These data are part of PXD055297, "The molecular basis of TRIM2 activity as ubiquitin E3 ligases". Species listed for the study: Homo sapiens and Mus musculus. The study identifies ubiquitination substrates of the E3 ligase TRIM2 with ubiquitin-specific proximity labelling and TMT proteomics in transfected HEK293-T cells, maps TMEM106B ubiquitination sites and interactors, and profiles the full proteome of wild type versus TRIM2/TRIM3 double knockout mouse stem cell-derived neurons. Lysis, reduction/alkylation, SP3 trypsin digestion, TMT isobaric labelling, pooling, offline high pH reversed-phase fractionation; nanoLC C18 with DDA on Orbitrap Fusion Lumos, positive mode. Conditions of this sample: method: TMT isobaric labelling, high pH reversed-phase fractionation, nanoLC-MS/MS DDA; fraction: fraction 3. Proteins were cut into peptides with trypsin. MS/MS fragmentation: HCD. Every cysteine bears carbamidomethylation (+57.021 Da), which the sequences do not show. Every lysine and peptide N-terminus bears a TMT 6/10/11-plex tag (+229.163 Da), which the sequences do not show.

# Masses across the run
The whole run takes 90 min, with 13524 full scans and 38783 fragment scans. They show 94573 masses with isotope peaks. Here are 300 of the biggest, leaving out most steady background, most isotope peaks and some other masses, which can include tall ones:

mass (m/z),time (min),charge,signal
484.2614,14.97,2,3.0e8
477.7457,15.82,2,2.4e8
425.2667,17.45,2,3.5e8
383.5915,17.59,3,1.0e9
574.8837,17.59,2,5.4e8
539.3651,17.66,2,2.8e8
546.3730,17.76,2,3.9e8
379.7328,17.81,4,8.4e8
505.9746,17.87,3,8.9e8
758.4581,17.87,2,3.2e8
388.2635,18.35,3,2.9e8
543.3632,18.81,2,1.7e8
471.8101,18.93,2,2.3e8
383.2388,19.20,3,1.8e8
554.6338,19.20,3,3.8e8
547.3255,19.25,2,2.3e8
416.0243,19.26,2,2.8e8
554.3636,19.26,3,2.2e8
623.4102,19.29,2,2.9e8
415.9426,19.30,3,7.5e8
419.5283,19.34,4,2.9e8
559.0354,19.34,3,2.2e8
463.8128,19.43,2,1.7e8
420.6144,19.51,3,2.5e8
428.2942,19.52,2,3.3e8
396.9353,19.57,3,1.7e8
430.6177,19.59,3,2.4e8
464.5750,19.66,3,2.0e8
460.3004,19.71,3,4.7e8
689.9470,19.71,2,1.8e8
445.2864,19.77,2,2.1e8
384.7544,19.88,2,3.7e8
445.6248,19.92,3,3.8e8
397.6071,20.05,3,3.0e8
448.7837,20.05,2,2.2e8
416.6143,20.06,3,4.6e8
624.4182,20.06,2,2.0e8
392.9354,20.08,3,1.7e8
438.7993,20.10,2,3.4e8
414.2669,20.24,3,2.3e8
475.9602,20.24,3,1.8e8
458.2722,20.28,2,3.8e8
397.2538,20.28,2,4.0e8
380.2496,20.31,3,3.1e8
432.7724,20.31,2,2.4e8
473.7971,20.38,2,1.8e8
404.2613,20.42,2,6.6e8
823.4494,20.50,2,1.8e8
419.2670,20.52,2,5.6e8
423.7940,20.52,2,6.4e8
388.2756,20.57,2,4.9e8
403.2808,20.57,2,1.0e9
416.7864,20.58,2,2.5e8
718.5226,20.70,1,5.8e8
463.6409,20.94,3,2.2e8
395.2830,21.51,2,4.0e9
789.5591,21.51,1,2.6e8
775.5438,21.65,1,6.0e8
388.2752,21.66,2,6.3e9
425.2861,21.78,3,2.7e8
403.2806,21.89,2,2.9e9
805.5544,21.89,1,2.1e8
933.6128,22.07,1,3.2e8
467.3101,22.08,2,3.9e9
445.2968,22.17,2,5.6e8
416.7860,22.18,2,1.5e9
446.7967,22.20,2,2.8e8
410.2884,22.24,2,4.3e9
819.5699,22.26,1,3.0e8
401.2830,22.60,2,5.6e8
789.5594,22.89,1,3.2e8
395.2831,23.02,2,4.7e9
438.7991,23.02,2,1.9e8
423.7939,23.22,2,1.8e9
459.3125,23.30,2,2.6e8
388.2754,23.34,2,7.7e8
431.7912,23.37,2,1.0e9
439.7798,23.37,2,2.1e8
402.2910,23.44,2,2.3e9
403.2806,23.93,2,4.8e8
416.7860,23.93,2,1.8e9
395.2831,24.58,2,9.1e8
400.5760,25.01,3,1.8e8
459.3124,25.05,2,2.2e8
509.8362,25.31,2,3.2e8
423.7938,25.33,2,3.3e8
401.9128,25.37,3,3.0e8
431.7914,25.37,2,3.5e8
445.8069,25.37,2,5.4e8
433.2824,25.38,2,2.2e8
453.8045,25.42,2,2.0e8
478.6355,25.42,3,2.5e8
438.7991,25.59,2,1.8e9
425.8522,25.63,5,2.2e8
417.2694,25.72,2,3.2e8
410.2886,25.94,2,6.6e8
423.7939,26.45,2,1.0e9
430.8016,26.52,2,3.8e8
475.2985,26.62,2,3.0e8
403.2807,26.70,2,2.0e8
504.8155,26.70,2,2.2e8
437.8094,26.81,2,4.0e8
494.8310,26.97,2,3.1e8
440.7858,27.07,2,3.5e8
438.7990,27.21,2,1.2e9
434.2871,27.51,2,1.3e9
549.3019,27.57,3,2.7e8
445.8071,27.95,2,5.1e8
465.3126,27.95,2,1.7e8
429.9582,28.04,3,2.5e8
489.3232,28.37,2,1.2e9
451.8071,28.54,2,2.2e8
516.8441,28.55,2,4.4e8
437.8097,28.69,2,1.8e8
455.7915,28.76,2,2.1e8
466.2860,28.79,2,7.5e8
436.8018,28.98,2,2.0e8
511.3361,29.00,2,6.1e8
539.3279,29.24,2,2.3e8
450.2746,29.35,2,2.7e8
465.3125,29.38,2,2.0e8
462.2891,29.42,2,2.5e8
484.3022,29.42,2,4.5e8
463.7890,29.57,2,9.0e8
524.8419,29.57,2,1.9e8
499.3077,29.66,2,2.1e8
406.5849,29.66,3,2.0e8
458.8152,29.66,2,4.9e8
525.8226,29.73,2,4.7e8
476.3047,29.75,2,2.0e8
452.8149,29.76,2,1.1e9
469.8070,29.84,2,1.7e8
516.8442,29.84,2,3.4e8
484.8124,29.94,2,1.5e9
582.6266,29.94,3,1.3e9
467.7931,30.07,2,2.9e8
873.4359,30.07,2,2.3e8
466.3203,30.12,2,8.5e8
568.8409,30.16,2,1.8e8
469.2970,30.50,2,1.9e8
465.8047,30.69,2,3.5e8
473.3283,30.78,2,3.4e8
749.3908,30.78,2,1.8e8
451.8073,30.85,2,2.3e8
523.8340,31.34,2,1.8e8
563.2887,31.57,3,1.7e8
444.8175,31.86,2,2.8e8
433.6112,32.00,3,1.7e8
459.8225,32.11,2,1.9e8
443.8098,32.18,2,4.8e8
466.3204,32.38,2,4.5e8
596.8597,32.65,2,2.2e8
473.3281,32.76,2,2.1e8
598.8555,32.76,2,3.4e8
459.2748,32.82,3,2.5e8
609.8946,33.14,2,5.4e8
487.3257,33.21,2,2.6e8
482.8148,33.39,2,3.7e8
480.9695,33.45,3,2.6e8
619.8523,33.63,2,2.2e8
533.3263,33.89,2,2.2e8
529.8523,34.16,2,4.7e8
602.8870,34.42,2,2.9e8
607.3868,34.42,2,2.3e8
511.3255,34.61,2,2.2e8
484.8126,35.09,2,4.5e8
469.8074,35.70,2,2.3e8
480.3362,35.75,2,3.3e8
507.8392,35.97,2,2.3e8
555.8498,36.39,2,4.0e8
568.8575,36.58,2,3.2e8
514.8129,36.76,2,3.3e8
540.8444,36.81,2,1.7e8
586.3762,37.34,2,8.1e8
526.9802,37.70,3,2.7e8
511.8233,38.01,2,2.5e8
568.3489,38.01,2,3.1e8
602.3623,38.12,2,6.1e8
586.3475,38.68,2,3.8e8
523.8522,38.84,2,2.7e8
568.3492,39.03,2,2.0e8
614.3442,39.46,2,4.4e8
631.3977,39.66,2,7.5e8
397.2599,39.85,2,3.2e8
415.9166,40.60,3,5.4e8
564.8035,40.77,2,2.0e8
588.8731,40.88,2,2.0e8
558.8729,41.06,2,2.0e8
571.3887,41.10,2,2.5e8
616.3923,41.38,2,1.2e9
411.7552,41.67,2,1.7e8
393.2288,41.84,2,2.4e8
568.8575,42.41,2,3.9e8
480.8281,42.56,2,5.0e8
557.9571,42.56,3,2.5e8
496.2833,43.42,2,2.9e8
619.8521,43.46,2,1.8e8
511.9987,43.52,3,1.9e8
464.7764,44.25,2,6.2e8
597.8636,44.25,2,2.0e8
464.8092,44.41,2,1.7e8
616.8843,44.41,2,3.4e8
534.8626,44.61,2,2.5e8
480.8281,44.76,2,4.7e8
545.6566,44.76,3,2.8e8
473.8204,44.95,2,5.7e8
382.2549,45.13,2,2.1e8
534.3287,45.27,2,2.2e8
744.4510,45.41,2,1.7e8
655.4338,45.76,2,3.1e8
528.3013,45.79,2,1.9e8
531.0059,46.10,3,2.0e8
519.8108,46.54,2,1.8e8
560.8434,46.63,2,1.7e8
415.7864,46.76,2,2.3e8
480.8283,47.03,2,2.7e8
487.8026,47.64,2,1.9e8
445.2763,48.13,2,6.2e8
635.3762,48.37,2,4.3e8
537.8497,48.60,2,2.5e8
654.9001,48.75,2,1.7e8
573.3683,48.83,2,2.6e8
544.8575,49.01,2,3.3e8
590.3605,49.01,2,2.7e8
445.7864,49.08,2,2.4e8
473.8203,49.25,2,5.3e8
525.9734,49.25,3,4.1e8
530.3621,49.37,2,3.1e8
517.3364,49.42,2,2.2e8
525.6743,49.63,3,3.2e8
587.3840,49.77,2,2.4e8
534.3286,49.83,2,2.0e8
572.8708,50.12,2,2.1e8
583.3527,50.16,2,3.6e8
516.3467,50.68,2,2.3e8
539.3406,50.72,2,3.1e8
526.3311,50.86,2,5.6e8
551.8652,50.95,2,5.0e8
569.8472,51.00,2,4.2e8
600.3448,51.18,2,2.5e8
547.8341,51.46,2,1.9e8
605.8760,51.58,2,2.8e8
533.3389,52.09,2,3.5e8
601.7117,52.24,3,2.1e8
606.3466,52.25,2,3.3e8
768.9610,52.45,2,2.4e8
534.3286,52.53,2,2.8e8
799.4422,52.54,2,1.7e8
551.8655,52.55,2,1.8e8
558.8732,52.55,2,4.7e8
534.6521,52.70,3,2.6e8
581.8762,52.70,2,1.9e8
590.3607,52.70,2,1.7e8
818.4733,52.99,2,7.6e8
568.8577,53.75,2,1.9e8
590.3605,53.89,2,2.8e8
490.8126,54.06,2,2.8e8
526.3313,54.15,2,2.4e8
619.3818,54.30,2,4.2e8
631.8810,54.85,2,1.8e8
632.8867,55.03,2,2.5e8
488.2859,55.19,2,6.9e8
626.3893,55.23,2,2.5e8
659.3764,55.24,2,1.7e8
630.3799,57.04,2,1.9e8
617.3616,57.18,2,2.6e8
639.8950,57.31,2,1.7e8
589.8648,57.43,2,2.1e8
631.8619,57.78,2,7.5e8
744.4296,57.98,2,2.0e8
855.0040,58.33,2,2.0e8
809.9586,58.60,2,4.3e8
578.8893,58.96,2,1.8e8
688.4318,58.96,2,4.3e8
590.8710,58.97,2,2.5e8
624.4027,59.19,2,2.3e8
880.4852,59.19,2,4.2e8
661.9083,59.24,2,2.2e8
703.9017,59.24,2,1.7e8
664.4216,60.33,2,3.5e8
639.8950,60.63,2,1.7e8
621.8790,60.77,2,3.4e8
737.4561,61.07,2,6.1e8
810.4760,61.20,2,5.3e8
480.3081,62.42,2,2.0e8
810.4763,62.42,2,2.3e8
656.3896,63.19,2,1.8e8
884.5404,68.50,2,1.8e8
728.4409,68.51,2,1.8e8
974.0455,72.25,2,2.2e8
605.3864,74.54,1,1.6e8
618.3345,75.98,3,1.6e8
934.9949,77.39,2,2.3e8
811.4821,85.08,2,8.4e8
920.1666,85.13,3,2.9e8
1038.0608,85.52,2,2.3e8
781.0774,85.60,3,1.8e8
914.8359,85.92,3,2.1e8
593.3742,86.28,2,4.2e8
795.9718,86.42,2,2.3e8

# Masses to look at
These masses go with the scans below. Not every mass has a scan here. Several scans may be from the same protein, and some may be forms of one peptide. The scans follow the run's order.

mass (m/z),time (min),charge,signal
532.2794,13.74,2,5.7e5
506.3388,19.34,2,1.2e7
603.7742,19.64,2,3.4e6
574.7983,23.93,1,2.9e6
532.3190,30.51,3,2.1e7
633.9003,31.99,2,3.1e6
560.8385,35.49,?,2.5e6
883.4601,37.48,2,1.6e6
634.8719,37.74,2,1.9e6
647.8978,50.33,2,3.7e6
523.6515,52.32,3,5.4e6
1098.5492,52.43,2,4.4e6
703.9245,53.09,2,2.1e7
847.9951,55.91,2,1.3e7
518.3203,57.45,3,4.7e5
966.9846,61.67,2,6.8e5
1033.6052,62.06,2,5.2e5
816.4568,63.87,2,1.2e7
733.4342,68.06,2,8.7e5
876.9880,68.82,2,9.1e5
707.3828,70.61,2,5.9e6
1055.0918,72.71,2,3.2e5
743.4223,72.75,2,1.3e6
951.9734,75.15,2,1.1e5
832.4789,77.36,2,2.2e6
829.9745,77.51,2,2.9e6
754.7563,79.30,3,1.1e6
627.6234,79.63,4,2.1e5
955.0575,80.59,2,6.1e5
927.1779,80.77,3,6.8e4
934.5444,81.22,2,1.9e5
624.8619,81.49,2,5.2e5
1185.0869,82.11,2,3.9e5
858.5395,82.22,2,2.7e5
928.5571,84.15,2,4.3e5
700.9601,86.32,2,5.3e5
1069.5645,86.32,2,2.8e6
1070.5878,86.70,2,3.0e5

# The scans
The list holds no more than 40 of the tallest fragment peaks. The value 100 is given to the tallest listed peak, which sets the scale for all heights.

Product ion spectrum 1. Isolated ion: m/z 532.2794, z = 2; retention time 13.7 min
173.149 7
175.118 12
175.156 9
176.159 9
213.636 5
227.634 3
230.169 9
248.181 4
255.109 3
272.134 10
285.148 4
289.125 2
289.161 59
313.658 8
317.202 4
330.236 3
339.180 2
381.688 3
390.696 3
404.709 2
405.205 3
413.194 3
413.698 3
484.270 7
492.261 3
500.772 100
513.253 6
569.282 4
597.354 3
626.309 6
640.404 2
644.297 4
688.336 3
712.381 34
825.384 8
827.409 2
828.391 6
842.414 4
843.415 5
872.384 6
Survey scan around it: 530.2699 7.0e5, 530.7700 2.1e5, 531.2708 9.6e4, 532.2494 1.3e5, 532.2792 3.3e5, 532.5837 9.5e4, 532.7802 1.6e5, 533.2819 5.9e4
Potential peptides: no peptide assigned

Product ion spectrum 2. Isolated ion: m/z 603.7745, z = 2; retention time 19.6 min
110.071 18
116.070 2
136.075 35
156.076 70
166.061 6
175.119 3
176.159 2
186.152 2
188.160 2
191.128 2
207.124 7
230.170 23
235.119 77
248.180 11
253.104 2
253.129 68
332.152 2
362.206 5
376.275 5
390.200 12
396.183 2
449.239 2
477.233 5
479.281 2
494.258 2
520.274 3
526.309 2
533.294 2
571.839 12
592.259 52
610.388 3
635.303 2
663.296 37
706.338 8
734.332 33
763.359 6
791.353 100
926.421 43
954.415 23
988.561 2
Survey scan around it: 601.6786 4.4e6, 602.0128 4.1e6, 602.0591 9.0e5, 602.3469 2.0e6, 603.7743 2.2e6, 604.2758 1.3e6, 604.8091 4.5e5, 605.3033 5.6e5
Potential peptides:
1. CSDAAGYPH (0.99)
Peak assignments: imm H at 110.071 | imm Y at 136.075 | y_1 at 156.076 | whole tag at 230.170 | y_2-H2O at 235.119 | y_2 at 253.129 | a_1 at 362.206 | b_1 at 390.200 | a_2 at 449.239 | b_2 at 477.233 | b_3 at 592.259 | a_4 at 635.303 | b_4 at 663.296 | a_5 at 706.338 | b_5 at 734.332 | a_6 at 763.359 | b_6 at 791.353 | a_7 at 926.421 | b_7 at 954.415

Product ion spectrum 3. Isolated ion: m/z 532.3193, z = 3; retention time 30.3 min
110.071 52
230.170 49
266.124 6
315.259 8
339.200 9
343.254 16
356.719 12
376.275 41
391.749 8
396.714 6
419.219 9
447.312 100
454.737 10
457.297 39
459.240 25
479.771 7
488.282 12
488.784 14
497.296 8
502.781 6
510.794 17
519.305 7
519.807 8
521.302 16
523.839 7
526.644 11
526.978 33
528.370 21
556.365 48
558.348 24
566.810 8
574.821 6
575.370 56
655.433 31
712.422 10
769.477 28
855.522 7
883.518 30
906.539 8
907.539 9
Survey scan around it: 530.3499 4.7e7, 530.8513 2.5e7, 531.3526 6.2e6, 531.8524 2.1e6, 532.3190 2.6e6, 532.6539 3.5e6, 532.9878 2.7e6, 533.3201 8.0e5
Potential peptides:
1. INVVNNHQAK (0.99)
Peak assignments: imm H at 110.071 | whole tag at 230.170 | int HQ at 266.124 | a_1 at 315.259 | b_1 at 343.254 | y_4²⁺ at 356.719 | y_1 at 376.275 | y_2 at 447.312 | b_2 at 457.297 | b_7²⁺ at 510.794 | precursor-NH3³⁺ at 526.644 | a_3 at 528.370 | b_3 at 556.365 | y_3-NH3 at 558.348 | b_8²⁺ at 574.821 | y_3 at 575.370 | b_4 at 655.433 | b_5 at 769.477 | a_6 at 855.522 | b_6 at 883.518

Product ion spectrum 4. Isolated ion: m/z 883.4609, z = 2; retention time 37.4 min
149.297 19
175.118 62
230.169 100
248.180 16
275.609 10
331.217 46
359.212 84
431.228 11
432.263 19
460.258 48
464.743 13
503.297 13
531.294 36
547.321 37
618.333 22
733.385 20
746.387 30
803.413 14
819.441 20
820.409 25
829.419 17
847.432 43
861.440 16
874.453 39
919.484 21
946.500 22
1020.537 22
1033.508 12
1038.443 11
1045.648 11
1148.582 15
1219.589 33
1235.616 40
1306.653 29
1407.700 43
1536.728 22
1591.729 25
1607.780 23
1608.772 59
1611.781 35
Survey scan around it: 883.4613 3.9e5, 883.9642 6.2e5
Potential peptides:
1. ETASQTVSGEVSSVR (0.99)
Peak assignments: y_1 at 175.118 | whole tag at 230.169 | a_1 at 331.217 | b_1 at 359.212 | y_4-NH3 at 431.228 | a_2 at 432.263 | b_2 at 460.258 | a_3 at 503.297 | b_3 at 531.294 | y_5 at 547.321 | b_4 at 618.333 | y_7 at 733.385 | b_5 at 746.387 | a_6 at 819.441 | y_8 at 820.409 | b_6-H2O at 829.419 | b_6 at 847.432 | precursor-H2O²⁺ at 874.453 | y_9 at 919.484 | b_7 at 946.500 | y_10 at 1020.537 | y_11 at 1148.582 | b_10 at 1219.589 | y_12 at 1235.616 | y_13 at 1306.653 | y_14 at 1407.700

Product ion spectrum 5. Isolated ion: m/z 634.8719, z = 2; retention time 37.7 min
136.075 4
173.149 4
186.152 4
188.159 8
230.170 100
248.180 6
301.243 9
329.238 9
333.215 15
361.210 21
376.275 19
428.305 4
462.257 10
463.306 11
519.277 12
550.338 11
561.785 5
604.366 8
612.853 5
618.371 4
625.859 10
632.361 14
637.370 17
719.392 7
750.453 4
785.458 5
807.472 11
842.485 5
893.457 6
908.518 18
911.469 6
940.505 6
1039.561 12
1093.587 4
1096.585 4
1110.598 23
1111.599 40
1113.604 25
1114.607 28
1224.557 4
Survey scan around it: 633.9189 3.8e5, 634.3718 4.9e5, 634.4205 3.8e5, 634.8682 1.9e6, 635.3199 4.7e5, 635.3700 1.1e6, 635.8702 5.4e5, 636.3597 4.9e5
Potential peptides:
1. MTGLSSSK (0.90)
Peak assignments: whole tag at 230.170 | a_1 at 333.215 | b_1 at 361.210 | y_1 at 376.275 | b_2 at 462.257 | y_2 at 463.306 | b_3 at 519.277 | y_3 at 550.338 | a_4 at 604.366 | precursor-H2O²⁺ at 625.859 | b_4 at 632.361 | y_4 at 637.370 | b_5 at 719.392 | y_5 at 750.453 | y_6 at 807.472 | b_7 at 893.457 | y_7 at 908.518

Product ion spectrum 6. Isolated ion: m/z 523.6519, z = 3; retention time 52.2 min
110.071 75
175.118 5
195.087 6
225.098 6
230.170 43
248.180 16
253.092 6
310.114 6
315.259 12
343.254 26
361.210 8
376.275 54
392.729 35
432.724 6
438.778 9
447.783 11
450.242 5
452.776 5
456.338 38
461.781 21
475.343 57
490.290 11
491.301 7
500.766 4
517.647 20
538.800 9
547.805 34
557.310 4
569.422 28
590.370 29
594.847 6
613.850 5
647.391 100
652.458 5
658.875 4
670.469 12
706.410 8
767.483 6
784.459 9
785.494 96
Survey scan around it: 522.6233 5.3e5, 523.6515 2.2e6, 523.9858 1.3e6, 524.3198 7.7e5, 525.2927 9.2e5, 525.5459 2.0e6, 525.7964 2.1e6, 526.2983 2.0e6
Potential peptides:
1. ILLTDHGDVK (0.99)
Peak assignments: imm H at 110.071 | int HG at 195.087 | int DH-CO at 225.098 | whole tag at 230.170 | int DH at 253.092 | int DHG at 310.114 | a_1 at 315.259 | b_1 at 343.254 | y_1 at 376.275 | y_5²⁺ at 392.729 | y_6²⁺ at 450.242 | b_6-H2O²⁺ at 452.776 | b_2 at 456.338 | b_6²⁺ at 461.781 | y_2 at 475.343 | b_7²⁺ at 490.290 | y_7²⁺ at 500.766 | precursor-H2O³⁺ at 517.647 | b_8-H2O²⁺ at 538.800 | b_8²⁺ at 547.805 | y_8²⁺ at 557.310 | b_3 at 569.422 | y_3 at 590.370 | y_9²⁺ at 613.850 | y_4 at 647.391 | b_4-H2O at 652.458 | b_4 at 670.469 | b_5-H2O at 767.483 | b_5 at 785.494

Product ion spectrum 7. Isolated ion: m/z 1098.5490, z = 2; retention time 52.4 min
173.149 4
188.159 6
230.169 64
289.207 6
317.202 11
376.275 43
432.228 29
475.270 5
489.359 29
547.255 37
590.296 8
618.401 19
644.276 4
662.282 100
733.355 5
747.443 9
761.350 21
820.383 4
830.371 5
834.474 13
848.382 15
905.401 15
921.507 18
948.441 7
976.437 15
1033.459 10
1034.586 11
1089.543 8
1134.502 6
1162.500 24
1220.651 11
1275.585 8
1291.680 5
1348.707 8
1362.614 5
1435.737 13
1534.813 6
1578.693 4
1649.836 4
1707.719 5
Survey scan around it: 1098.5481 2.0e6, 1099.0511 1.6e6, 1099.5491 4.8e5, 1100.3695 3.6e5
Potential peptides:
1. SDDDVSGAGELSSEELK (0.99)
Peak assignments: whole tag at 230.169 | a_1 at 289.207 | b_1 at 317.202 | y_1 at 376.275 | b_2 at 432.228 | y_2 at 489.359 | b_3 at 547.255 | y_3 at 618.401 | b_4-H2O at 644.276 | b_4 at 662.282 | a_5 at 733.355 | y_4 at 747.443 | b_5 at 761.350 | a_6 at 820.383 | b_6-H2O at 830.371 | y_5 at 834.474 | b_6 at 848.382 | b_7 at 905.401 | y_6 at 921.507 | a_8 at 948.441 | b_8 at 976.437 | b_9 at 1033.459 | y_7 at 1034.586 | precursor-H2O²⁺ at 1089.543 | a_10 at 1134.502 | b_10 at 1162.500 | y_9 at 1220.651 | b_11 at 1275.585 | y_10 at 1291.680 | y_11 at 1348.707 | b_12 at 1362.614 | y_12 at 1435.737 | y_13 at 1534.813 | b_14 at 1578.693 | y_14 at 1649.836 | b_15 at 1707.719

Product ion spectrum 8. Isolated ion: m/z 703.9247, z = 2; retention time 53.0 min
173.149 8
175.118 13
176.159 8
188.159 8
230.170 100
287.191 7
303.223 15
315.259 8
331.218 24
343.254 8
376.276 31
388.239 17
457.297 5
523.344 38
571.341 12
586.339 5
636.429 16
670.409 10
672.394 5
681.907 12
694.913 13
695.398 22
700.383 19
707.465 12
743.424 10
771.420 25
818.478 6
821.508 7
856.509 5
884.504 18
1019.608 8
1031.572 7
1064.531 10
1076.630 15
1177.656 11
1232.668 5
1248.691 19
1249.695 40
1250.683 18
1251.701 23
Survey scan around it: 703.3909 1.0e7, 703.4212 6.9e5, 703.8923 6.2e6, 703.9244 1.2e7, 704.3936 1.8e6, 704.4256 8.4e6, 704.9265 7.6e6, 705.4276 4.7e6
Potential peptides:
1. TGPTNAIFK (0.99)
Peak assignments: whole tag at 230.170 | a_1 at 303.223 | b_1 at 331.218 | y_1 at 376.276 | b_2 at 388.239 | a_3 at 457.297 | y_2 at 523.344 | b_4 at 586.339 | y_3 at 636.429 | precursor-H2O²⁺ at 694.913 | b_5 at 700.383 | y_4 at 707.465 | a_6 at 743.424 | b_6 at 771.420 | y_5 at 821.508 | a_7 at 856.509 | b_7 at 884.504 | y_7 at 1019.608 | b_8 at 1031.572 | y_8 at 1076.630

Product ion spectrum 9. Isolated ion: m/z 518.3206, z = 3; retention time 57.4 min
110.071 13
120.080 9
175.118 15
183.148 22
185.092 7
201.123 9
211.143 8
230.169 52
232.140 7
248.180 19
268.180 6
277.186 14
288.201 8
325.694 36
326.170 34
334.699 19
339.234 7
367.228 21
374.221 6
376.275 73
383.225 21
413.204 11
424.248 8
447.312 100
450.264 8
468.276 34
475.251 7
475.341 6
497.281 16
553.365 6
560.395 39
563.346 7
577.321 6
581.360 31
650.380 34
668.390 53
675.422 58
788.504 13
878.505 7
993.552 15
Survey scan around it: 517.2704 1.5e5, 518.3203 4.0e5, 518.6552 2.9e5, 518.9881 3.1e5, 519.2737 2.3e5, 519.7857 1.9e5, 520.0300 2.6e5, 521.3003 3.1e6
Potential peptides:
1. HTISPLDLAK (0.99)
Peak assignments: imm H at 110.071 | int PL-CO at 183.148 | int SP at 185.092 | int IS at 201.123 | int PL at 211.143 | whole tag at 230.169 | b_4-H2O²⁺ at 325.694 | int PLD at 326.170 | b_4²⁺ at 334.699 | a_1 at 339.234 | b_1 at 367.228 | b_5-H2O²⁺ at 374.221 | y_1 at 376.275 | b_5²⁺ at 383.225 | int SPLD at 413.204 | y_2 at 447.312 | b_2-H2O at 450.264 | b_2 at 468.276 | b_7²⁺ at 497.281 | a_3 at 553.365 | y_3 at 560.395 | b_3-H2O at 563.346 | b_3 at 581.360 | b_4-H2O at 650.380 | b_4 at 668.390 | y_4 at 675.422 | y_5 at 788.504 | b_7 at 993.552

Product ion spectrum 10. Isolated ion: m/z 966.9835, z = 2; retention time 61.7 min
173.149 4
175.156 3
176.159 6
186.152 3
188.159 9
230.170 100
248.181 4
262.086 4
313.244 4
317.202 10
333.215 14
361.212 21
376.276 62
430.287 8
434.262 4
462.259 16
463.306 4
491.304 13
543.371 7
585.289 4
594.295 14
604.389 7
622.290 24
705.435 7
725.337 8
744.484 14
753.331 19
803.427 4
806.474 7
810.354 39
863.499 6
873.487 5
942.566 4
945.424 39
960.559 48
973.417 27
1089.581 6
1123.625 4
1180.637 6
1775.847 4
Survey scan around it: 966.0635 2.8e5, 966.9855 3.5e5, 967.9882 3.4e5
Potential peptides:
1. MTCMGYPGTTLDK (0.99)
Peak assignments: whole tag at 230.170 | int TC at 262.086 | a_1 at 333.215 | b_1 at 361.212 | y_1 at 376.276 | a_2 at 434.262 | b_2 at 462.259 | y_2 at 491.304 | int PGTTLD at 585.289 | a_3 at 594.295 | y_3 at 604.389 | b_3 at 622.290 | y_4 at 705.435 | a_4 at 725.337 | b_4 at 753.331 | b_5 at 810.354 | y_6 at 863.499 | a_6 at 945.424 | y_7 at 960.559 | b_6 at 973.417 | y_8 at 1123.625 | y_9 at 1180.637

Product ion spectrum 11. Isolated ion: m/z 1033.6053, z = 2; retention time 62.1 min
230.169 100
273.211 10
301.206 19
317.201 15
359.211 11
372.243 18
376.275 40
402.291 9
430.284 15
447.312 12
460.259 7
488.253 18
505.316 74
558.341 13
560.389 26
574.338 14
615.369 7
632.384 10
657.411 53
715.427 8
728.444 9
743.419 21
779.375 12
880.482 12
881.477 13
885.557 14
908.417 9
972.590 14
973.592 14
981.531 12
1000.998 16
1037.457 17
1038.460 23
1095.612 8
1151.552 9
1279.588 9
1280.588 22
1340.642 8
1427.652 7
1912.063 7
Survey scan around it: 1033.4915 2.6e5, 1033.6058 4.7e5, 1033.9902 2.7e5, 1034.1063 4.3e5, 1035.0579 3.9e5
Compared with scan 9, this peptide measures about 513.26 Da heavier. Recurring here: that scan's y_1, y_2 and y_3. Shifted by that mass: that scan's b_1 to 880.482 (b_6 here), b_2 to 981.531 (b_7 here).
Potential peptides:
1. SIQGQHTISPLDLAK (0.99)
Peak assignments: whole tag at 230.169 | b_1 at 317.201 | y_1 at 376.275 | a_2 at 402.291 | b_2 at 430.284 | y_2 at 447.312 | b_3 at 558.341 | y_3 at 560.389 | b_4 at 615.369 | y_4-H2O at 657.411 | a_5 at 715.427 | b_5 at 743.419 | b_6 at 880.482 | y_6 at 885.557 | y_7 at 972.590 | y_7 iso1 at 973.592 | b_7 at 981.531

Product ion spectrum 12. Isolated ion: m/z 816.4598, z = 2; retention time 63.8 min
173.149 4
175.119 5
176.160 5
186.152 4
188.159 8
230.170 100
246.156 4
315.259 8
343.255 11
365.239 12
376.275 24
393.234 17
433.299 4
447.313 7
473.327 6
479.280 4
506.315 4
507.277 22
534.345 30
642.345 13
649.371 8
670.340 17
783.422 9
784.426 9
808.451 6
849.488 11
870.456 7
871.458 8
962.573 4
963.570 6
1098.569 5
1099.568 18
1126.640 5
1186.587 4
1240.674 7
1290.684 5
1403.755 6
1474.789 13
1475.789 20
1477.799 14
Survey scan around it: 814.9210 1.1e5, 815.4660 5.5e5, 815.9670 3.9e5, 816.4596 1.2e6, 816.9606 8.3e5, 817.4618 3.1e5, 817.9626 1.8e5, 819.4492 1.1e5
Potential peptides:
1. YNYLSLDSAK (0.99)
Peak assignments: whole tag at 230.170 | a_1 at 365.239 | y_1 at 376.275 | b_1 at 393.234 | y_2 at 447.313 | a_2 at 479.280 | b_2 at 507.277 | y_3 at 534.345 | a_3 at 642.345 | y_4 at 649.371 | b_3 at 670.340 | b_4 at 783.422 | y_6 at 849.488 | b_5 at 870.456 | y_7 at 962.573 | b_7 at 1098.569

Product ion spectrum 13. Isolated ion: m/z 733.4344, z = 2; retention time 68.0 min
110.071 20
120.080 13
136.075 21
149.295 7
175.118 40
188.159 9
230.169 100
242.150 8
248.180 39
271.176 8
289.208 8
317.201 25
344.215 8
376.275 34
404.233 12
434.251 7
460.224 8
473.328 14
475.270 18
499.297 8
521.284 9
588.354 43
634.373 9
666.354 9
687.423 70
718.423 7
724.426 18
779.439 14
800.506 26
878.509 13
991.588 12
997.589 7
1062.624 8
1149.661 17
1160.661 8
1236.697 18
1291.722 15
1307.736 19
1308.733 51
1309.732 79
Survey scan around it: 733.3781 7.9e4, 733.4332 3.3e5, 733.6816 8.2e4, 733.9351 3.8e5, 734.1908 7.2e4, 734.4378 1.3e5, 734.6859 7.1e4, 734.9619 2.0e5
Potential peptides:
1. SSALVIQSYIR (0.99)
Peak assignments: imm Y at 136.075 | y_1 at 175.118 | whole tag at 230.169 | int IQ at 242.150 | y_2-NH3 at 271.176 | a_1 at 289.208 | b_1 at 317.201 | b_2 at 404.233 | b_3 at 475.270 | b_4 at 588.354 | y_5 at 666.354 | b_5 at 687.423 | precursor-H2O²⁺ at 724.426 | y_6 at 779.439 | b_6 at 800.506 | y_7 at 878.509 | y_8 at 991.588 | b_8-H2O at 997.589 | y_9 at 1062.624 | y_10 at 1149.661

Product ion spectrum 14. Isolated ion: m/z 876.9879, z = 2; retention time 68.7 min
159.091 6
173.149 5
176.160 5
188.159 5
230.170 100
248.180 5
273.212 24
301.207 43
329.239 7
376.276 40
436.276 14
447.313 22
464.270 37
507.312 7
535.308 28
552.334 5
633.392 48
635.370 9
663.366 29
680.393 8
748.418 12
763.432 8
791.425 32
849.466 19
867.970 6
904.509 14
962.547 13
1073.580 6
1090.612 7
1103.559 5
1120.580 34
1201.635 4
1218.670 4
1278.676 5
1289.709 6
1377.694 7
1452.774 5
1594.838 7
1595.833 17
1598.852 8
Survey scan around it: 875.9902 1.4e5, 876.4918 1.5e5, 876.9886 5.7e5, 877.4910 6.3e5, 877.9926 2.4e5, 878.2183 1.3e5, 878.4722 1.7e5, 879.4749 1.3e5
Potential peptides:
1. AYAQQLTDWAK (0.99)
Peak assignments: imm W at 159.091 | whole tag at 230.170 | a_1 at 273.212 | b_1 at 301.207 | y_1 at 376.276 | a_2 at 436.276 | y_2 at 447.313 | b_2 at 464.270 | a_3 at 507.312 | b_3 at 535.308 | y_3 at 633.392 | a_4 at 635.370 | b_4 at 663.366 | y_4 at 748.418 | a_5 at 763.432 | b_5 at 791.425 | y_5 at 849.466 | b_6 at 904.509 | y_6 at 962.547 | y_7-NH3 at 1073.580 | y_7 at 1090.612 | b_8-NH3 at 1103.559 | b_8 at 1120.580 | y_8-NH3 at 1201.635 | y_8 at 1218.670 | y_9 at 1289.709 | b_10 at 1377.694 | y_10 at 1452.774

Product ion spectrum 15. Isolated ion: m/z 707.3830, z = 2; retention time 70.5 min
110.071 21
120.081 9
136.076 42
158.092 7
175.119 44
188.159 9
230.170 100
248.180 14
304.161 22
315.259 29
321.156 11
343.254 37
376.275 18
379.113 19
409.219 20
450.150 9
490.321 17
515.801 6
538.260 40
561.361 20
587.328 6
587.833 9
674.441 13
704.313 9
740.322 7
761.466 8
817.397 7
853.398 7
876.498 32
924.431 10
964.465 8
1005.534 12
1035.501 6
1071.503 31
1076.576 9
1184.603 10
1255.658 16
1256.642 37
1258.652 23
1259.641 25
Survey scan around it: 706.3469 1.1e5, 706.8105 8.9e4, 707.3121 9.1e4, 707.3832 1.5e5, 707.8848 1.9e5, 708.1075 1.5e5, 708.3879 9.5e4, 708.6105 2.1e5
Potential peptides:
1. IFALSDEAYR (0.99)
Peak assignments: imm F at 120.081 | imm Y at 136.076 | y_1-NH3 at 158.092 | y_1 at 175.119 | whole tag at 230.170 | a_1 at 315.259 | y_2-NH3 at 321.156 | b_1 at 343.254 | y_3 at 409.219 | b_2 at 490.321 | y_4 at 538.260 | b_3 at 561.361 | b_4 at 674.441 | y_6 at 740.322 | b_5 at 761.466 | y_7 at 853.398 | b_6 at 876.498 | y_8 at 924.431 | b_7 at 1005.534 | y_9 at 1071.503 | b_8 at 1076.576

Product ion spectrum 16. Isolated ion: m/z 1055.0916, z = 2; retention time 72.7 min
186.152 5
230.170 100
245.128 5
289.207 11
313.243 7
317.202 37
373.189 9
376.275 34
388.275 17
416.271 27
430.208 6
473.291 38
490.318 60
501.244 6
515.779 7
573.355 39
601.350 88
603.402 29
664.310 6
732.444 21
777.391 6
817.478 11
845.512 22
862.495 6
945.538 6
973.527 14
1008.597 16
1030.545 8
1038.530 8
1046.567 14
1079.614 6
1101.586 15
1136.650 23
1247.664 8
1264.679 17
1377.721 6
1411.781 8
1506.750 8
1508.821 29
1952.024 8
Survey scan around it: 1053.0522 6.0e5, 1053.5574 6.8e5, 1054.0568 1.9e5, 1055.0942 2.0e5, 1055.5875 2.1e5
Potential peptides:
1. SVGQPFQGAYLEINK (0.99)
Peak assignments: whole tag at 230.170 | int PF at 245.128 | a_1 at 289.207 | b_1 at 317.202 | int QPF at 373.189 | y_1 at 376.275 | a_2 at 388.275 | b_2 at 416.271 | int GQPF at 430.208 | b_3 at 473.291 | y_2 at 490.318 | int QPFQ at 501.244 | a_4 at 573.355 | b_4 at 601.350 | y_3 at 603.402 | int PFQGAY at 664.310 | y_4 at 732.444 | a_7 at 945.538 | b_7 at 973.527 | y_6 at 1008.597 | b_8 at 1030.545 | precursor-NH3²⁺ at 1046.567 | b_9 at 1101.586 | y_8 at 1136.650 | b_11 at 1377.721 | y_10 at 1411.781 | y_11 at 1508.821

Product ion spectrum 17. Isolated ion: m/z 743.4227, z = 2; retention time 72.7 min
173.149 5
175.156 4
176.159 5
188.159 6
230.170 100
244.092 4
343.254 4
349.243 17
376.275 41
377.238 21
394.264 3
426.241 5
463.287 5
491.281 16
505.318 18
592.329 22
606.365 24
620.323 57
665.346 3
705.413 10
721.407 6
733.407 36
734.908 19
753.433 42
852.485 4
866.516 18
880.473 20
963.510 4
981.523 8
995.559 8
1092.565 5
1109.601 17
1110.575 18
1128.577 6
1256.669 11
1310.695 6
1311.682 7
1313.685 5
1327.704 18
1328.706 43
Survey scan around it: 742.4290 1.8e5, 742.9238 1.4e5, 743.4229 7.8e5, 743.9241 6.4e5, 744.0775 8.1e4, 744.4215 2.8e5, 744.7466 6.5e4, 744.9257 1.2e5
Potential peptides:
1. FNEIFTEK (0.99)
Peak assignments: whole tag at 230.170 | int NE at 244.092 | a_1 at 349.243 | y_1 at 376.275 | b_1 at 377.238 | a_2 at 463.287 | b_2 at 491.281 | y_2 at 505.318 | a_3 at 592.329 | y_3 at 606.365 | b_3 at 620.323 | a_4 at 705.413 | b_4 at 733.407 | precursor-NH3²⁺ at 734.908 | y_4 at 753.433 | a_5 at 852.485 | y_5 at 866.516 | b_5 at 880.473 | b_6-H2O at 963.510 | b_6 at 981.523 | y_6 at 995.559 | y_7 at 1109.601 | b_7 at 1110.575

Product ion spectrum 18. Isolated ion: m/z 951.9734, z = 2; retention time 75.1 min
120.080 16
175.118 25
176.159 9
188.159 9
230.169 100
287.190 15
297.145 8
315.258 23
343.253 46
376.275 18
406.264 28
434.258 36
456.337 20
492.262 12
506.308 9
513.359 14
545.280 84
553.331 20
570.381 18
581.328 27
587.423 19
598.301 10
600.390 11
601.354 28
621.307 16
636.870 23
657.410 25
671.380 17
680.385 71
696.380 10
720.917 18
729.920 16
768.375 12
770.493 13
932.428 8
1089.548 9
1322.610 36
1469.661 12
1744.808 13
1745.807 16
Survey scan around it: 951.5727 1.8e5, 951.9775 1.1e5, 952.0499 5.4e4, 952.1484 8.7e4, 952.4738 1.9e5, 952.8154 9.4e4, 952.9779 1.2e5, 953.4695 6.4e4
Potential peptides:
1. GFFPGSAQSCEAFLR (0.90)
Peak assignments: imm F at 120.080 | y_1 at 175.118 | whole tag at 230.169 | b_1 at 287.190 | a_2 at 406.264 | b_2 at 434.258 | y_4 at 506.308 | a_3 at 553.331 | b_3 at 581.328 | y_12 at 1322.610

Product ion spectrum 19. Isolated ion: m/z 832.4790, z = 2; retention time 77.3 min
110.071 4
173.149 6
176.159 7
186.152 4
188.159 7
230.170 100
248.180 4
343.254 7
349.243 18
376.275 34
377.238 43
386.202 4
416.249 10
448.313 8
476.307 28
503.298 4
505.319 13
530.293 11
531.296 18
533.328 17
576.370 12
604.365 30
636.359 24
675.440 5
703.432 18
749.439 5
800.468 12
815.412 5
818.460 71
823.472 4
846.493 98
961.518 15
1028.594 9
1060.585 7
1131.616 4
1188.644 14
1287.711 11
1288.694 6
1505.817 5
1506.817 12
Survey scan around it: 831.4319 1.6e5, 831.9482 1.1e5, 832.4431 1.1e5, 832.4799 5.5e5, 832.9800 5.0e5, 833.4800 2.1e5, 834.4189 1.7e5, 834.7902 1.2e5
Potential peptides:
1. FVGAVDPIMEK (0.99)
Peak assignments: whole tag at 230.170 | a_1 at 349.243 | y_1 at 376.275 | b_1 at 377.238 | a_2 at 448.313 | b_2 at 476.307 | y_2 at 505.319 | b_3 at 533.328 | a_4 at 576.370 | b_4 at 604.365 | y_3 at 636.359 | a_5 at 675.440 | b_5 at 703.432 | y_4 at 749.439 | b_6 at 818.460 | precursor-H2O²⁺ at 823.472 | y_5 at 846.493 | y_6 at 961.518 | b_8 at 1028.594 | y_7 at 1060.585 | y_8 at 1131.616 | y_9 at 1188.644 | y_10 at 1287.711

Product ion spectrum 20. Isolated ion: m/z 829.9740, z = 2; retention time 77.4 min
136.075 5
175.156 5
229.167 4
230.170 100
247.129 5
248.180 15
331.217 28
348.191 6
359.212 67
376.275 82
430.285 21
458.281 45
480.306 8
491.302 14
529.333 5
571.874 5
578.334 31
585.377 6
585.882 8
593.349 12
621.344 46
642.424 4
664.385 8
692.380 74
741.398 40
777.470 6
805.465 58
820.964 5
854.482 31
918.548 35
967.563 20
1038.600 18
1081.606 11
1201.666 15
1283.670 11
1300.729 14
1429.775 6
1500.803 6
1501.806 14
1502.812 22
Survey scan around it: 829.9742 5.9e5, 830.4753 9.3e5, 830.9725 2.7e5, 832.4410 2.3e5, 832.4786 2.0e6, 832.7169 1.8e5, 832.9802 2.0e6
Potential peptides:
1. EVYALLYSDK (0.99)
Peak assignments: imm Y at 136.075 | whole tag at 230.170 | a_1 at 331.217 | int YAL at 348.191 | b_1 at 359.212 | y_1 at 376.275 | a_2 at 430.285 | b_2 at 458.281 | y_2 at 491.302 | y_3 at 578.334 | a_3 at 593.349 | b_3 at 621.344 | a_4 at 664.385 | b_4 at 692.380 | y_4 at 741.398 | a_5 at 777.470 | b_5 at 805.465 | precursor-H2O²⁺ at 820.964 | y_5 at 854.482 | b_6 at 918.548 | y_6 at 967.563 | y_7 at 1038.600 | b_7 at 1081.606 | y_8 at 1201.666 | b_9 at 1283.670 | y_9 at 1300.729

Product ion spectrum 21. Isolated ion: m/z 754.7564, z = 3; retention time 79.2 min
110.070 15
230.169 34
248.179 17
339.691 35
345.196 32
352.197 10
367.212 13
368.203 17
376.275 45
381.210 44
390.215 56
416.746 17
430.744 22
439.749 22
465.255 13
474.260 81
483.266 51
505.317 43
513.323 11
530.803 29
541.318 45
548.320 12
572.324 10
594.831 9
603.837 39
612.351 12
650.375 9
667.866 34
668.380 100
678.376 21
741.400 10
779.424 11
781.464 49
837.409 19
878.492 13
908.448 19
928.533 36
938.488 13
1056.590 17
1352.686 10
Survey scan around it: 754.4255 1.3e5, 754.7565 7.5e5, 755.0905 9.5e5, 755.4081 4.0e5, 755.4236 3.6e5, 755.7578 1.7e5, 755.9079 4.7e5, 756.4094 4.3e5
Potential peptides:
1. DPVHTVSLQQFIYEK (0.99)
Peak assignments: imm H at 110.070 | whole tag at 230.169 | b_4²⁺ at 339.691 | b_1 at 345.196 | y_1 at 376.275 | b_5-H2O²⁺ at 381.210 | b_5²⁺ at 390.215 | b_6-H2O²⁺ at 430.744 | b_6²⁺ at 439.749 | b_7-H2O²⁺ at 474.260 | b_7²⁺ at 483.266 | y_2 at 505.317 | a_3 at 513.323 | b_8-H2O²⁺ at 530.803 | b_3 at 541.318 | b_9-H2O²⁺ at 594.831 | b_9²⁺ at 603.837 | y_3-H2O at 650.375 | b_10²⁺ at 667.866 | y_3 at 668.380 | b_4 at 678.376 | b_11²⁺ at 741.400 | b_5 at 779.424 | y_4 at 781.464 | b_6 at 878.492 | y_5 at 928.533 | y_6 at 1056.590

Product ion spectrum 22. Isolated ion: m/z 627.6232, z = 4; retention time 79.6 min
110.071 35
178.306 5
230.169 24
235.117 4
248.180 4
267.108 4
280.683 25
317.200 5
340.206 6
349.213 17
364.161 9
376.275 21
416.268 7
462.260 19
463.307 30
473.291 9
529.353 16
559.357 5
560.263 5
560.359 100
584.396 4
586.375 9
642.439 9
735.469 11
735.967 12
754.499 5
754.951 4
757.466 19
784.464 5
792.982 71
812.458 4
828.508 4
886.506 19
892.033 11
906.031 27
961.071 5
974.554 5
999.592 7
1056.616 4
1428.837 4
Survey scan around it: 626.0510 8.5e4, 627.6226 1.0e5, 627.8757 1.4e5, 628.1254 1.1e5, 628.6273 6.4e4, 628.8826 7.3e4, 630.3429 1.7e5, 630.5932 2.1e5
Potential peptides:
1. SVLLDEILKDPEHPSK (0.99)
Peak assignments: imm H at 110.071 | whole tag at 230.169 | int HP at 235.117 | int EH at 267.108 | y_3²⁺ at 280.683 | b_1 at 317.200 | y_4-H2O²⁺ at 340.206 | y_4²⁺ at 349.213 | int PEH at 364.161 | y_1 at 376.275 | b_2 at 416.268 | y_6²⁺ at 462.260 | y_2 at 463.307 | int KD at 473.291 | b_3 at 529.353 | y_3 at 560.359 | int LKD at 586.375 | b_4 at 642.439 | b_9²⁺ at 735.469 | b_9²⁺ iso1 at 735.967 | y_9²⁺ at 754.951 | b_5 at 757.466 | b_10-NH3²⁺ at 784.464 | b_10²⁺ at 792.982 | b_6 at 886.506 | b_12²⁺ at 906.031 | b_13²⁺ at 974.554 | b_7 at 999.592

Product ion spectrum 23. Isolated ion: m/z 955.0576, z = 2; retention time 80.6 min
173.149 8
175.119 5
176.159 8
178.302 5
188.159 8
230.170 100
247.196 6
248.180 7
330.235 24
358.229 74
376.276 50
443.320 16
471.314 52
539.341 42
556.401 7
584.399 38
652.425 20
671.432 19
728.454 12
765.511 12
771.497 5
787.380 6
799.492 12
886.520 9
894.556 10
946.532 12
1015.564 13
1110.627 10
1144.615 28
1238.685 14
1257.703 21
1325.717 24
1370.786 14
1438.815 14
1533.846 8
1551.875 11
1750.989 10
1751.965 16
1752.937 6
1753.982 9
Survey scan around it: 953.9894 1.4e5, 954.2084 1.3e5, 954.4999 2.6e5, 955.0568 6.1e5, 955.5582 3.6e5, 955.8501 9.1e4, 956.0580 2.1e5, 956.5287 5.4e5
Potential peptides:
1. QLLSGASEELLYK (0.99)
Peak assignments: whole tag at 230.170 | a_1 at 330.235 | b_1 at 358.229 | y_1 at 376.276 | a_2 at 443.320 | b_2 at 471.314 | y_2 at 539.341 | a_3 at 556.401 | b_3 at 584.399 | y_3 at 652.425 | b_4 at 671.432 | b_5 at 728.454 | y_4 at 765.511 | a_6 at 771.497 | b_6 at 799.492 | b_7 at 886.520 | y_5 at 894.556 | b_8 at 1015.564 | y_7 at 1110.627 | b_9 at 1144.615 | y_9 at 1238.685 | b_10 at 1257.703 | y_10 at 1325.717 | b_11 at 1370.786 | y_11 at 1438.815 | b_12 at 1533.846 | y_12 at 1551.875

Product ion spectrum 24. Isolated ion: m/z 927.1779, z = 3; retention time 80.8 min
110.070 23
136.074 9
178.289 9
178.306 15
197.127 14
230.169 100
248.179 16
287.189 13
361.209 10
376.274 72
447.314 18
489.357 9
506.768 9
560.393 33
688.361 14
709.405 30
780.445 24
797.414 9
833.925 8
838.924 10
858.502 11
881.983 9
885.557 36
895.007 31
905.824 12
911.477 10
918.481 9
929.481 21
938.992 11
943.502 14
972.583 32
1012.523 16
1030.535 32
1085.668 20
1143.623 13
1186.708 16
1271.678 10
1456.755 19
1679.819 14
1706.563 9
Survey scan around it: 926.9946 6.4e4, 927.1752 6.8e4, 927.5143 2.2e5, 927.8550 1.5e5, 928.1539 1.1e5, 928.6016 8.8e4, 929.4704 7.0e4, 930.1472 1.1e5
Compared with scan 11, this peptide measures about 713.32 Da heavier. The peaks in common include that scan's y_1, y_2, y_3, y_6 and y_7. Moved by the same mass: that scan's b_1 to 1030.535 (b_8 here), b_2 to 1143.623 (b_9 here), b_3 to 1271.678 (b_10 here), b_5 to 1456.755 (b_12 here).
Potential peptides:
1. GPPLDAYSIQGQHTISPLDLAK (0.90)
Peak assignments: imm H at 110.070 | imm Y at 136.074 | whole tag at 230.169 | b_1 at 287.189 | y_1 at 376.274 | y_2 at 447.314 | y_3 at 560.393 | b_5 at 709.405 | b_6 at 780.445 | b_13²⁺ at 797.414 | b_14-H2O²⁺ at 838.924 | y_6 at 885.557 | b_16-H2O²⁺ at 938.992 | b_7 at 943.502 | y_7 at 972.583 | b_8-H2O at 1012.523 | b_8 at 1030.535 | y_8 at 1085.668 | b_9 at 1143.623 | y_9 at 1186.708 | b_10 at 1271.678 | b_12 at 1456.755

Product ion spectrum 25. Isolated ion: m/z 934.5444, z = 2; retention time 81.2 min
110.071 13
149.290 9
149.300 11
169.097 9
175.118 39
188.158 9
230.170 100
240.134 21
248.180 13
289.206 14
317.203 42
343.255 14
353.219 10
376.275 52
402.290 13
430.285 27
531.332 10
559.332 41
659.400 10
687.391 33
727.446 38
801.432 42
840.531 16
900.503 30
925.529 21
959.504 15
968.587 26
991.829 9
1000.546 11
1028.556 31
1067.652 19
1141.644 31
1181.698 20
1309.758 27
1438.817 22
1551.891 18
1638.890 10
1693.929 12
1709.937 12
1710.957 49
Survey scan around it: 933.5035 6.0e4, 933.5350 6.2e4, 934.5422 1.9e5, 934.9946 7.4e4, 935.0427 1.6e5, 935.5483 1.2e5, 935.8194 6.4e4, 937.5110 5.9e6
Potential peptides:
1. SLEQNVQLPAALLSR (0.99)
Peak assignments: int PA at 169.097 | y_1 at 175.118 | whole tag at 230.170 | int PAA at 240.134 | a_1 at 289.206 | b_1 at 317.203 | int LPAA at 353.219 | a_2 at 402.290 | b_2 at 430.285 | a_3 at 531.332 | b_3 at 559.332 | b_4 at 687.391 | y_7 at 727.446 | b_5 at 801.432 | y_8 at 840.531 | b_6 at 900.503 | precursor-H2O²⁺ at 925.529 | y_9 at 968.587 | b_7 at 1028.556 | y_10 at 1067.652 | b_8 at 1141.644 | y_11 at 1181.698 | y_12 at 1309.758 | y_13 at 1438.817 | y_14 at 1551.891

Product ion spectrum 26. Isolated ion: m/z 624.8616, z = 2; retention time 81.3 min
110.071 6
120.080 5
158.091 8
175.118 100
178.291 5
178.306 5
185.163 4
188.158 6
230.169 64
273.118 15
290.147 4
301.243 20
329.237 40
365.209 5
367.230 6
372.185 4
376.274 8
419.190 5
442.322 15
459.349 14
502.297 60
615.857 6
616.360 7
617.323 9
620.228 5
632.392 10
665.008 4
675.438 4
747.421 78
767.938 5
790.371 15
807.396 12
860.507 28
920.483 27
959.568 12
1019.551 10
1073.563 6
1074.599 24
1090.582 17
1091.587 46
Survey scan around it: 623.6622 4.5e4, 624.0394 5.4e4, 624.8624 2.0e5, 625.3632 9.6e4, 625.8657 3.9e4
Potential peptides:
1. VLIGTM(ox)VDR (0.95)
Peak assignments: y_1-NH3 at 158.091 | y_1 at 175.118 | whole tag at 230.169 | y_2-NH3 at 273.118 | y_2 at 290.147 | a_1 at 301.243 | b_1 at 329.237 | y_3-NH3 at 372.185 | b_2 at 442.322 | precursor-H2O²⁺ at 615.857 | precursor-H2O²⁺ iso1 at 616.360 | y_7-NH3 at 790.371 | y_7 at 807.396 | b_6 at 860.507 | y_8 at 920.483 | b_7 at 959.568 | b_8 at 1074.599

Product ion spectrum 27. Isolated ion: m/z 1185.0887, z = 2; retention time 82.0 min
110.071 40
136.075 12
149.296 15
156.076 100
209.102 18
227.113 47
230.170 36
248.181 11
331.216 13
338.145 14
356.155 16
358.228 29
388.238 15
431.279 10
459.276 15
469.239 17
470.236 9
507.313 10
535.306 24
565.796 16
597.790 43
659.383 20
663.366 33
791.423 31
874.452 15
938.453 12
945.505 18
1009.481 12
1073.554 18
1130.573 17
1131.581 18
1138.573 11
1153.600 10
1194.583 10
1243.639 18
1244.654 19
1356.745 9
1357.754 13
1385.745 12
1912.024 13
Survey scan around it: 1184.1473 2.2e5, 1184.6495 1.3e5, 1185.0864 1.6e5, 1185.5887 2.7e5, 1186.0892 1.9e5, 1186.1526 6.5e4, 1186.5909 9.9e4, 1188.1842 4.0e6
Potential peptides:
1. TGFQQM(ox)AQGLLSETYLEAH (0.99)
Peak assignments: imm H at 110.071 | imm Y at 136.075 | y_1 at 156.076 | y_2-H2O at 209.102 | y_2 at 227.113 | whole tag at 230.170 | b_1 at 331.216 | y_3-H2O at 338.145 | y_3 at 356.155 | b_2 at 388.238 | y_4 at 469.239 | a_3 at 507.313 | b_3 at 535.306 | b_4 at 663.366 | b_5 at 791.423 | b_6 at 938.453 | b_8-CH4SO at 1073.554 | b_9-CH4SO at 1130.573 | b_9-CH4SO iso1 at 1131.581 | b_9 at 1194.583 | b_11-CH4SO at 1356.745 | b_11-CH4SO iso1 at 1357.754

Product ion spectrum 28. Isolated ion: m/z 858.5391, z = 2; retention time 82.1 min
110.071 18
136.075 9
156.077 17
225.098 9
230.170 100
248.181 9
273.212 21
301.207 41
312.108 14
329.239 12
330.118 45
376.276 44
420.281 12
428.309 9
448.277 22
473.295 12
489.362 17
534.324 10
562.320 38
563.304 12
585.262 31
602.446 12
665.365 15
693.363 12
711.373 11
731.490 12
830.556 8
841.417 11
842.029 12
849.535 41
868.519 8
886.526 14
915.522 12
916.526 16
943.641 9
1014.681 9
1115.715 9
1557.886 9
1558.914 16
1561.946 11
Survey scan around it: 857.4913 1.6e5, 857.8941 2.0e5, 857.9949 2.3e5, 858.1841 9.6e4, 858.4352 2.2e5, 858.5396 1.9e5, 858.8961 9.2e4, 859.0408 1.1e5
Potential peptides: no peptide assigned

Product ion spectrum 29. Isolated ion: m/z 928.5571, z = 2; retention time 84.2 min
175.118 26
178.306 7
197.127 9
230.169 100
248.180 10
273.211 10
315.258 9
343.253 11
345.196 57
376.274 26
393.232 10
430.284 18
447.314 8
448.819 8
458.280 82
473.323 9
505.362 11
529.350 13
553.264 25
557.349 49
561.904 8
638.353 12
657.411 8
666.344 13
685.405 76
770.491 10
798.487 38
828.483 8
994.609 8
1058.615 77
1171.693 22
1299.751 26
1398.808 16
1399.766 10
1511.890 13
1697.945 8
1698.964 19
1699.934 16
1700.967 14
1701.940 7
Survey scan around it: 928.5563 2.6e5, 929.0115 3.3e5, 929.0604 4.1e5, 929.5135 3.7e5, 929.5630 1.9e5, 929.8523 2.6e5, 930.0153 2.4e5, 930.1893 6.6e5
Potential peptides:
1. DLVQLPVVTSSTIVR (0.99)
Peak assignments: y_1 at 175.118 | int PV at 197.127 | whole tag at 230.169 | b_1 at 345.196 | a_2 at 430.284 | b_2 at 458.280 | a_3 at 529.350 | b_3 at 557.349 | a_4 at 657.411 | b_4 at 685.405 | a_5 at 770.491 | b_5 at 798.487 | b_7 at 994.609 | y_10 at 1058.615 | y_11 at 1171.693 | y_12 at 1299.751 | y_13 at 1398.808 | y_14 at 1511.890

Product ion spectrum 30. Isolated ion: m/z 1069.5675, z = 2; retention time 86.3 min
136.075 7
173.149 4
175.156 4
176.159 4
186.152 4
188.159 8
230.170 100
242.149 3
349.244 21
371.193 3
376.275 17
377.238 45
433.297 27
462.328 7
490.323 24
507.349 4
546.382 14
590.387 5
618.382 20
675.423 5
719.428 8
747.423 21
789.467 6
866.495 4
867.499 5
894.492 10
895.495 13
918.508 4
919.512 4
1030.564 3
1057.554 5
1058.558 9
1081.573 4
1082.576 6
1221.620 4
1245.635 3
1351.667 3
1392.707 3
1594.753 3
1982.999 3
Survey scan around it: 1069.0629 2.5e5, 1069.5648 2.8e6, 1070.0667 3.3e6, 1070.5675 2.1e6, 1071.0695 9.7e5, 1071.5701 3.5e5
Potential peptides:
1. FLQEFYYENELGK (0.99)
Peak assignments: imm Y at 136.075 | whole tag at 230.170 | int LQ at 242.149 | a_1 at 349.244 | int LQE at 371.193 | y_1 at 376.275 | b_1 at 377.238 | y_2 at 433.297 | a_2 at 462.328 | b_2 at 490.323 | y_3 at 546.382 | a_3 at 590.387 | b_3 at 618.382 | y_4 at 675.423 | a_4 at 719.428 | b_4 at 747.423 | y_5 at 789.467 | a_5 at 866.495 | b_5 at 894.492 | y_6 at 918.508 | y_6 iso1 at 919.512 | b_6 at 1057.554 | y_7 at 1081.573

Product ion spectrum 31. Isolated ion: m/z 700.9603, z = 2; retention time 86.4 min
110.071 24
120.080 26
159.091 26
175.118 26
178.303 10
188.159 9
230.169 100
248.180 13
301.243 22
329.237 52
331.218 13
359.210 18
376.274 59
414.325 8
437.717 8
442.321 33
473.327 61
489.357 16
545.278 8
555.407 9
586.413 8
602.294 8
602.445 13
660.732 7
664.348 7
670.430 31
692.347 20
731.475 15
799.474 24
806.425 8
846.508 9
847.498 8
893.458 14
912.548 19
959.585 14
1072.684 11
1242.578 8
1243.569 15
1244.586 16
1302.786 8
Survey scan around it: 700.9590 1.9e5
Potential peptides:
1. VLLDEILK (0.90)
2. VIIDELIK (0.05)
Leucine and isoleucine cannot be told apart here.
Peak assignments for the leading candidate: whole tag at 230.169 | a_1 at 301.243 | b_1 at 329.237 | y_1 at 376.274 | a_2 at 414.325 | b_2 at 442.321 | y_2 at 489.357 | b_3 at 555.407 | y_3 at 602.445 | b_4 at 670.430 | y_4 at 731.475 | b_5 at 799.474 | y_5 at 846.508 | b_6 at 912.548 | y_6 at 959.585 | y_7 at 1072.684

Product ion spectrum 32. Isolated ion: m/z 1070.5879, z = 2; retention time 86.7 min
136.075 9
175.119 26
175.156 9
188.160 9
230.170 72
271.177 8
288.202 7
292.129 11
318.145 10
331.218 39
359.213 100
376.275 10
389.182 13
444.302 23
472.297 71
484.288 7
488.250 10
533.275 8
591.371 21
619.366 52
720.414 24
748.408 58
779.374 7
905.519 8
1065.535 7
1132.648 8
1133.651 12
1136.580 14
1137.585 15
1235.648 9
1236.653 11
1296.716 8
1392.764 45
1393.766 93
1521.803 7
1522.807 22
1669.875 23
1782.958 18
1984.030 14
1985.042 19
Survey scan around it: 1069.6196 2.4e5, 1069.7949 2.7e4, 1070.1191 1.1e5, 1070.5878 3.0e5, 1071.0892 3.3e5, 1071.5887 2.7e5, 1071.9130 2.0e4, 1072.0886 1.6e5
Potential peptides:
1. ELFEPYGAVYQINVLR (0.99)
Peak assignments: imm Y at 136.075 | y_1 at 175.119 | whole tag at 230.170 | y_2-NH3 at 271.177 | y_2 at 288.202 | int YQ at 292.129 | int PYG at 318.145 | a_1 at 331.218 | b_1 at 359.213 | int PYGA at 389.182 | a_2 at 444.302 | b_2 at 472.297 | y_4-NH3 at 484.288 | int PYGAV at 488.250 | a_3 at 591.371 | b_3 at 619.366 | a_4 at 720.414 | b_4 at 748.408 | y_7 at 905.519 | b_7 at 1065.535 | y_10 at 1132.648 | b_8 at 1136.580 | b_8 iso1 at 1137.585 | b_9 at 1235.648 | b_9 iso1 at 1236.653 | y_12 at 1392.764 | y_13 at 1521.803

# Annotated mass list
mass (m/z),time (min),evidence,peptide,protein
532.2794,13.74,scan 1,not assigned,-
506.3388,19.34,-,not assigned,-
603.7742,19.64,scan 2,CSDAAGYPH,Pcbp1
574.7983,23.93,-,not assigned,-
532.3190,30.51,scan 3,INVVNNHQAK,Poldip3
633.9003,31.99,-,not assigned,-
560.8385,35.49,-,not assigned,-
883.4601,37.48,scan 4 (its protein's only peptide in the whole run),ETASQTVSGEVSSVR,Ppp4r2 (rests on one peptide)
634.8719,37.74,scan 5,MTGLSSSK,Poldip3
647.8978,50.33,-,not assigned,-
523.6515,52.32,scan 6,ILLTDHGDVK,Map4k5
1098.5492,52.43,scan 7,SDDDVSGAGELSSEELK,Mcm7
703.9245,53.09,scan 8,TGPTNAIFK,Pcbp1
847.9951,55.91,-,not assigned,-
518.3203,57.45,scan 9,HTISPLDLAK,Pcbp1
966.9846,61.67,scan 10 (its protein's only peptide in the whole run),MTCMGYPGTTLDK,Naga (rests on one peptide)
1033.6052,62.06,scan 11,SIQGQHTISPLDLAK,Pcbp1
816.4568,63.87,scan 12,YNYLSLDSAK,Myo1b
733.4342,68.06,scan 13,SSALVIQSYIR,Myo1b
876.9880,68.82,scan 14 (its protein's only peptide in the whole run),AYAQQLTDWAK,Pacsin1 (rests on one peptide)
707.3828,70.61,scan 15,IFALSDEAYR,Myo1b
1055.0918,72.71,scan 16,SVGQPFQGAYLEINK,Myo1b
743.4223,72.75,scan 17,FNEIFTEK,Kdm4a
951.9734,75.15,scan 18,GFFPGSAQSCEAFLR,Kdm4a
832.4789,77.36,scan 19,FVGAVDPIMEK,Asl
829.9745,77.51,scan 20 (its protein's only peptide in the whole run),EVYALLYSDK,Dmap1 (rests on one peptide)
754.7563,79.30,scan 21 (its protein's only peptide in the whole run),DPVHTVSLQQFIYEK,Ipo11 (rests on one peptide)
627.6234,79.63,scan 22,SVLLDEILKDPEHPSK,Wdr35
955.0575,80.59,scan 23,QLLSGASEELLYK,Myo1b
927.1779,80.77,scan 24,GPPLDAYSIQGQHTISPLDLAK,Pcbp1
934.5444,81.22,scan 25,SLEQNVQLPAALLSR,Mcm7
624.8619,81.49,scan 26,VLIGTM(ox)VDR,Asl
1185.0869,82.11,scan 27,TGFQQM(ox)AQGLLSETYLEAH,Mcm7
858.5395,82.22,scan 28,not assigned,-
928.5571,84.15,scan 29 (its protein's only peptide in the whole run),DLVQLPVVTSSTIVR,Sec24a (rests on one peptide)
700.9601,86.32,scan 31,VLLDEILK,Wdr35 (or a close relative)
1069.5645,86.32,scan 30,FLQEFYYENELGK,Mcm7
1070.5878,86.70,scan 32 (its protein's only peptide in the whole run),ELFEPYGAVYQINVLR,Celf2 (rests on one peptide)

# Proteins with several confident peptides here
- Scans 2, 8, 9, 11 and 24: 5 peptides of Poly(rC)-binding protein 1 (Pcbp1, P60335). These scans cover residues 62-70, 201-209 and 216-237 of its 356 residues.
- Scans 3 and 5: 2 peptides of Polymerase delta-interacting protein 3 (Poldip3, Q8BG81). These scans cover residues 169-178 and 211-218 of its 420 residues.
- Scans 7, 25, 27 and 30: 4 peptides of DNA replication licensing factor MCM7 (Mcm7, Q61881). These scans cover residues 16-28, 283-301, 309-325 and 500-514 of its 719 residues.
- Scans 12, 13, 15, 16 and 23: 5 peptides of Unconventional myosin-Ib (Myo1b, P46735). These scans cover residues 84-93, 210-222, 232-241, 752-762 and 929-943 of its 1107 residues.
- Scans 17 and 18: 2 peptides of Lysine-specific demethylase 4A (Kdm4a, Q8BW72). These scans cover residues 225-239 and 1026-1033 of its 1064 residues.
- Scans 19 and 26: 2 peptides of Argininosuccinate lyase (Asl, Q91YI0). These scans cover residues 13-23 and 138-146 of its 464 residues.
- Scans 22 and 31: 2 peptides of WD repeat-containing protein 35 (Wdr35, Q8BND3). These scans cover residues 645-660 of its 1181 residues. 1 of the peptides could also come from a close relative.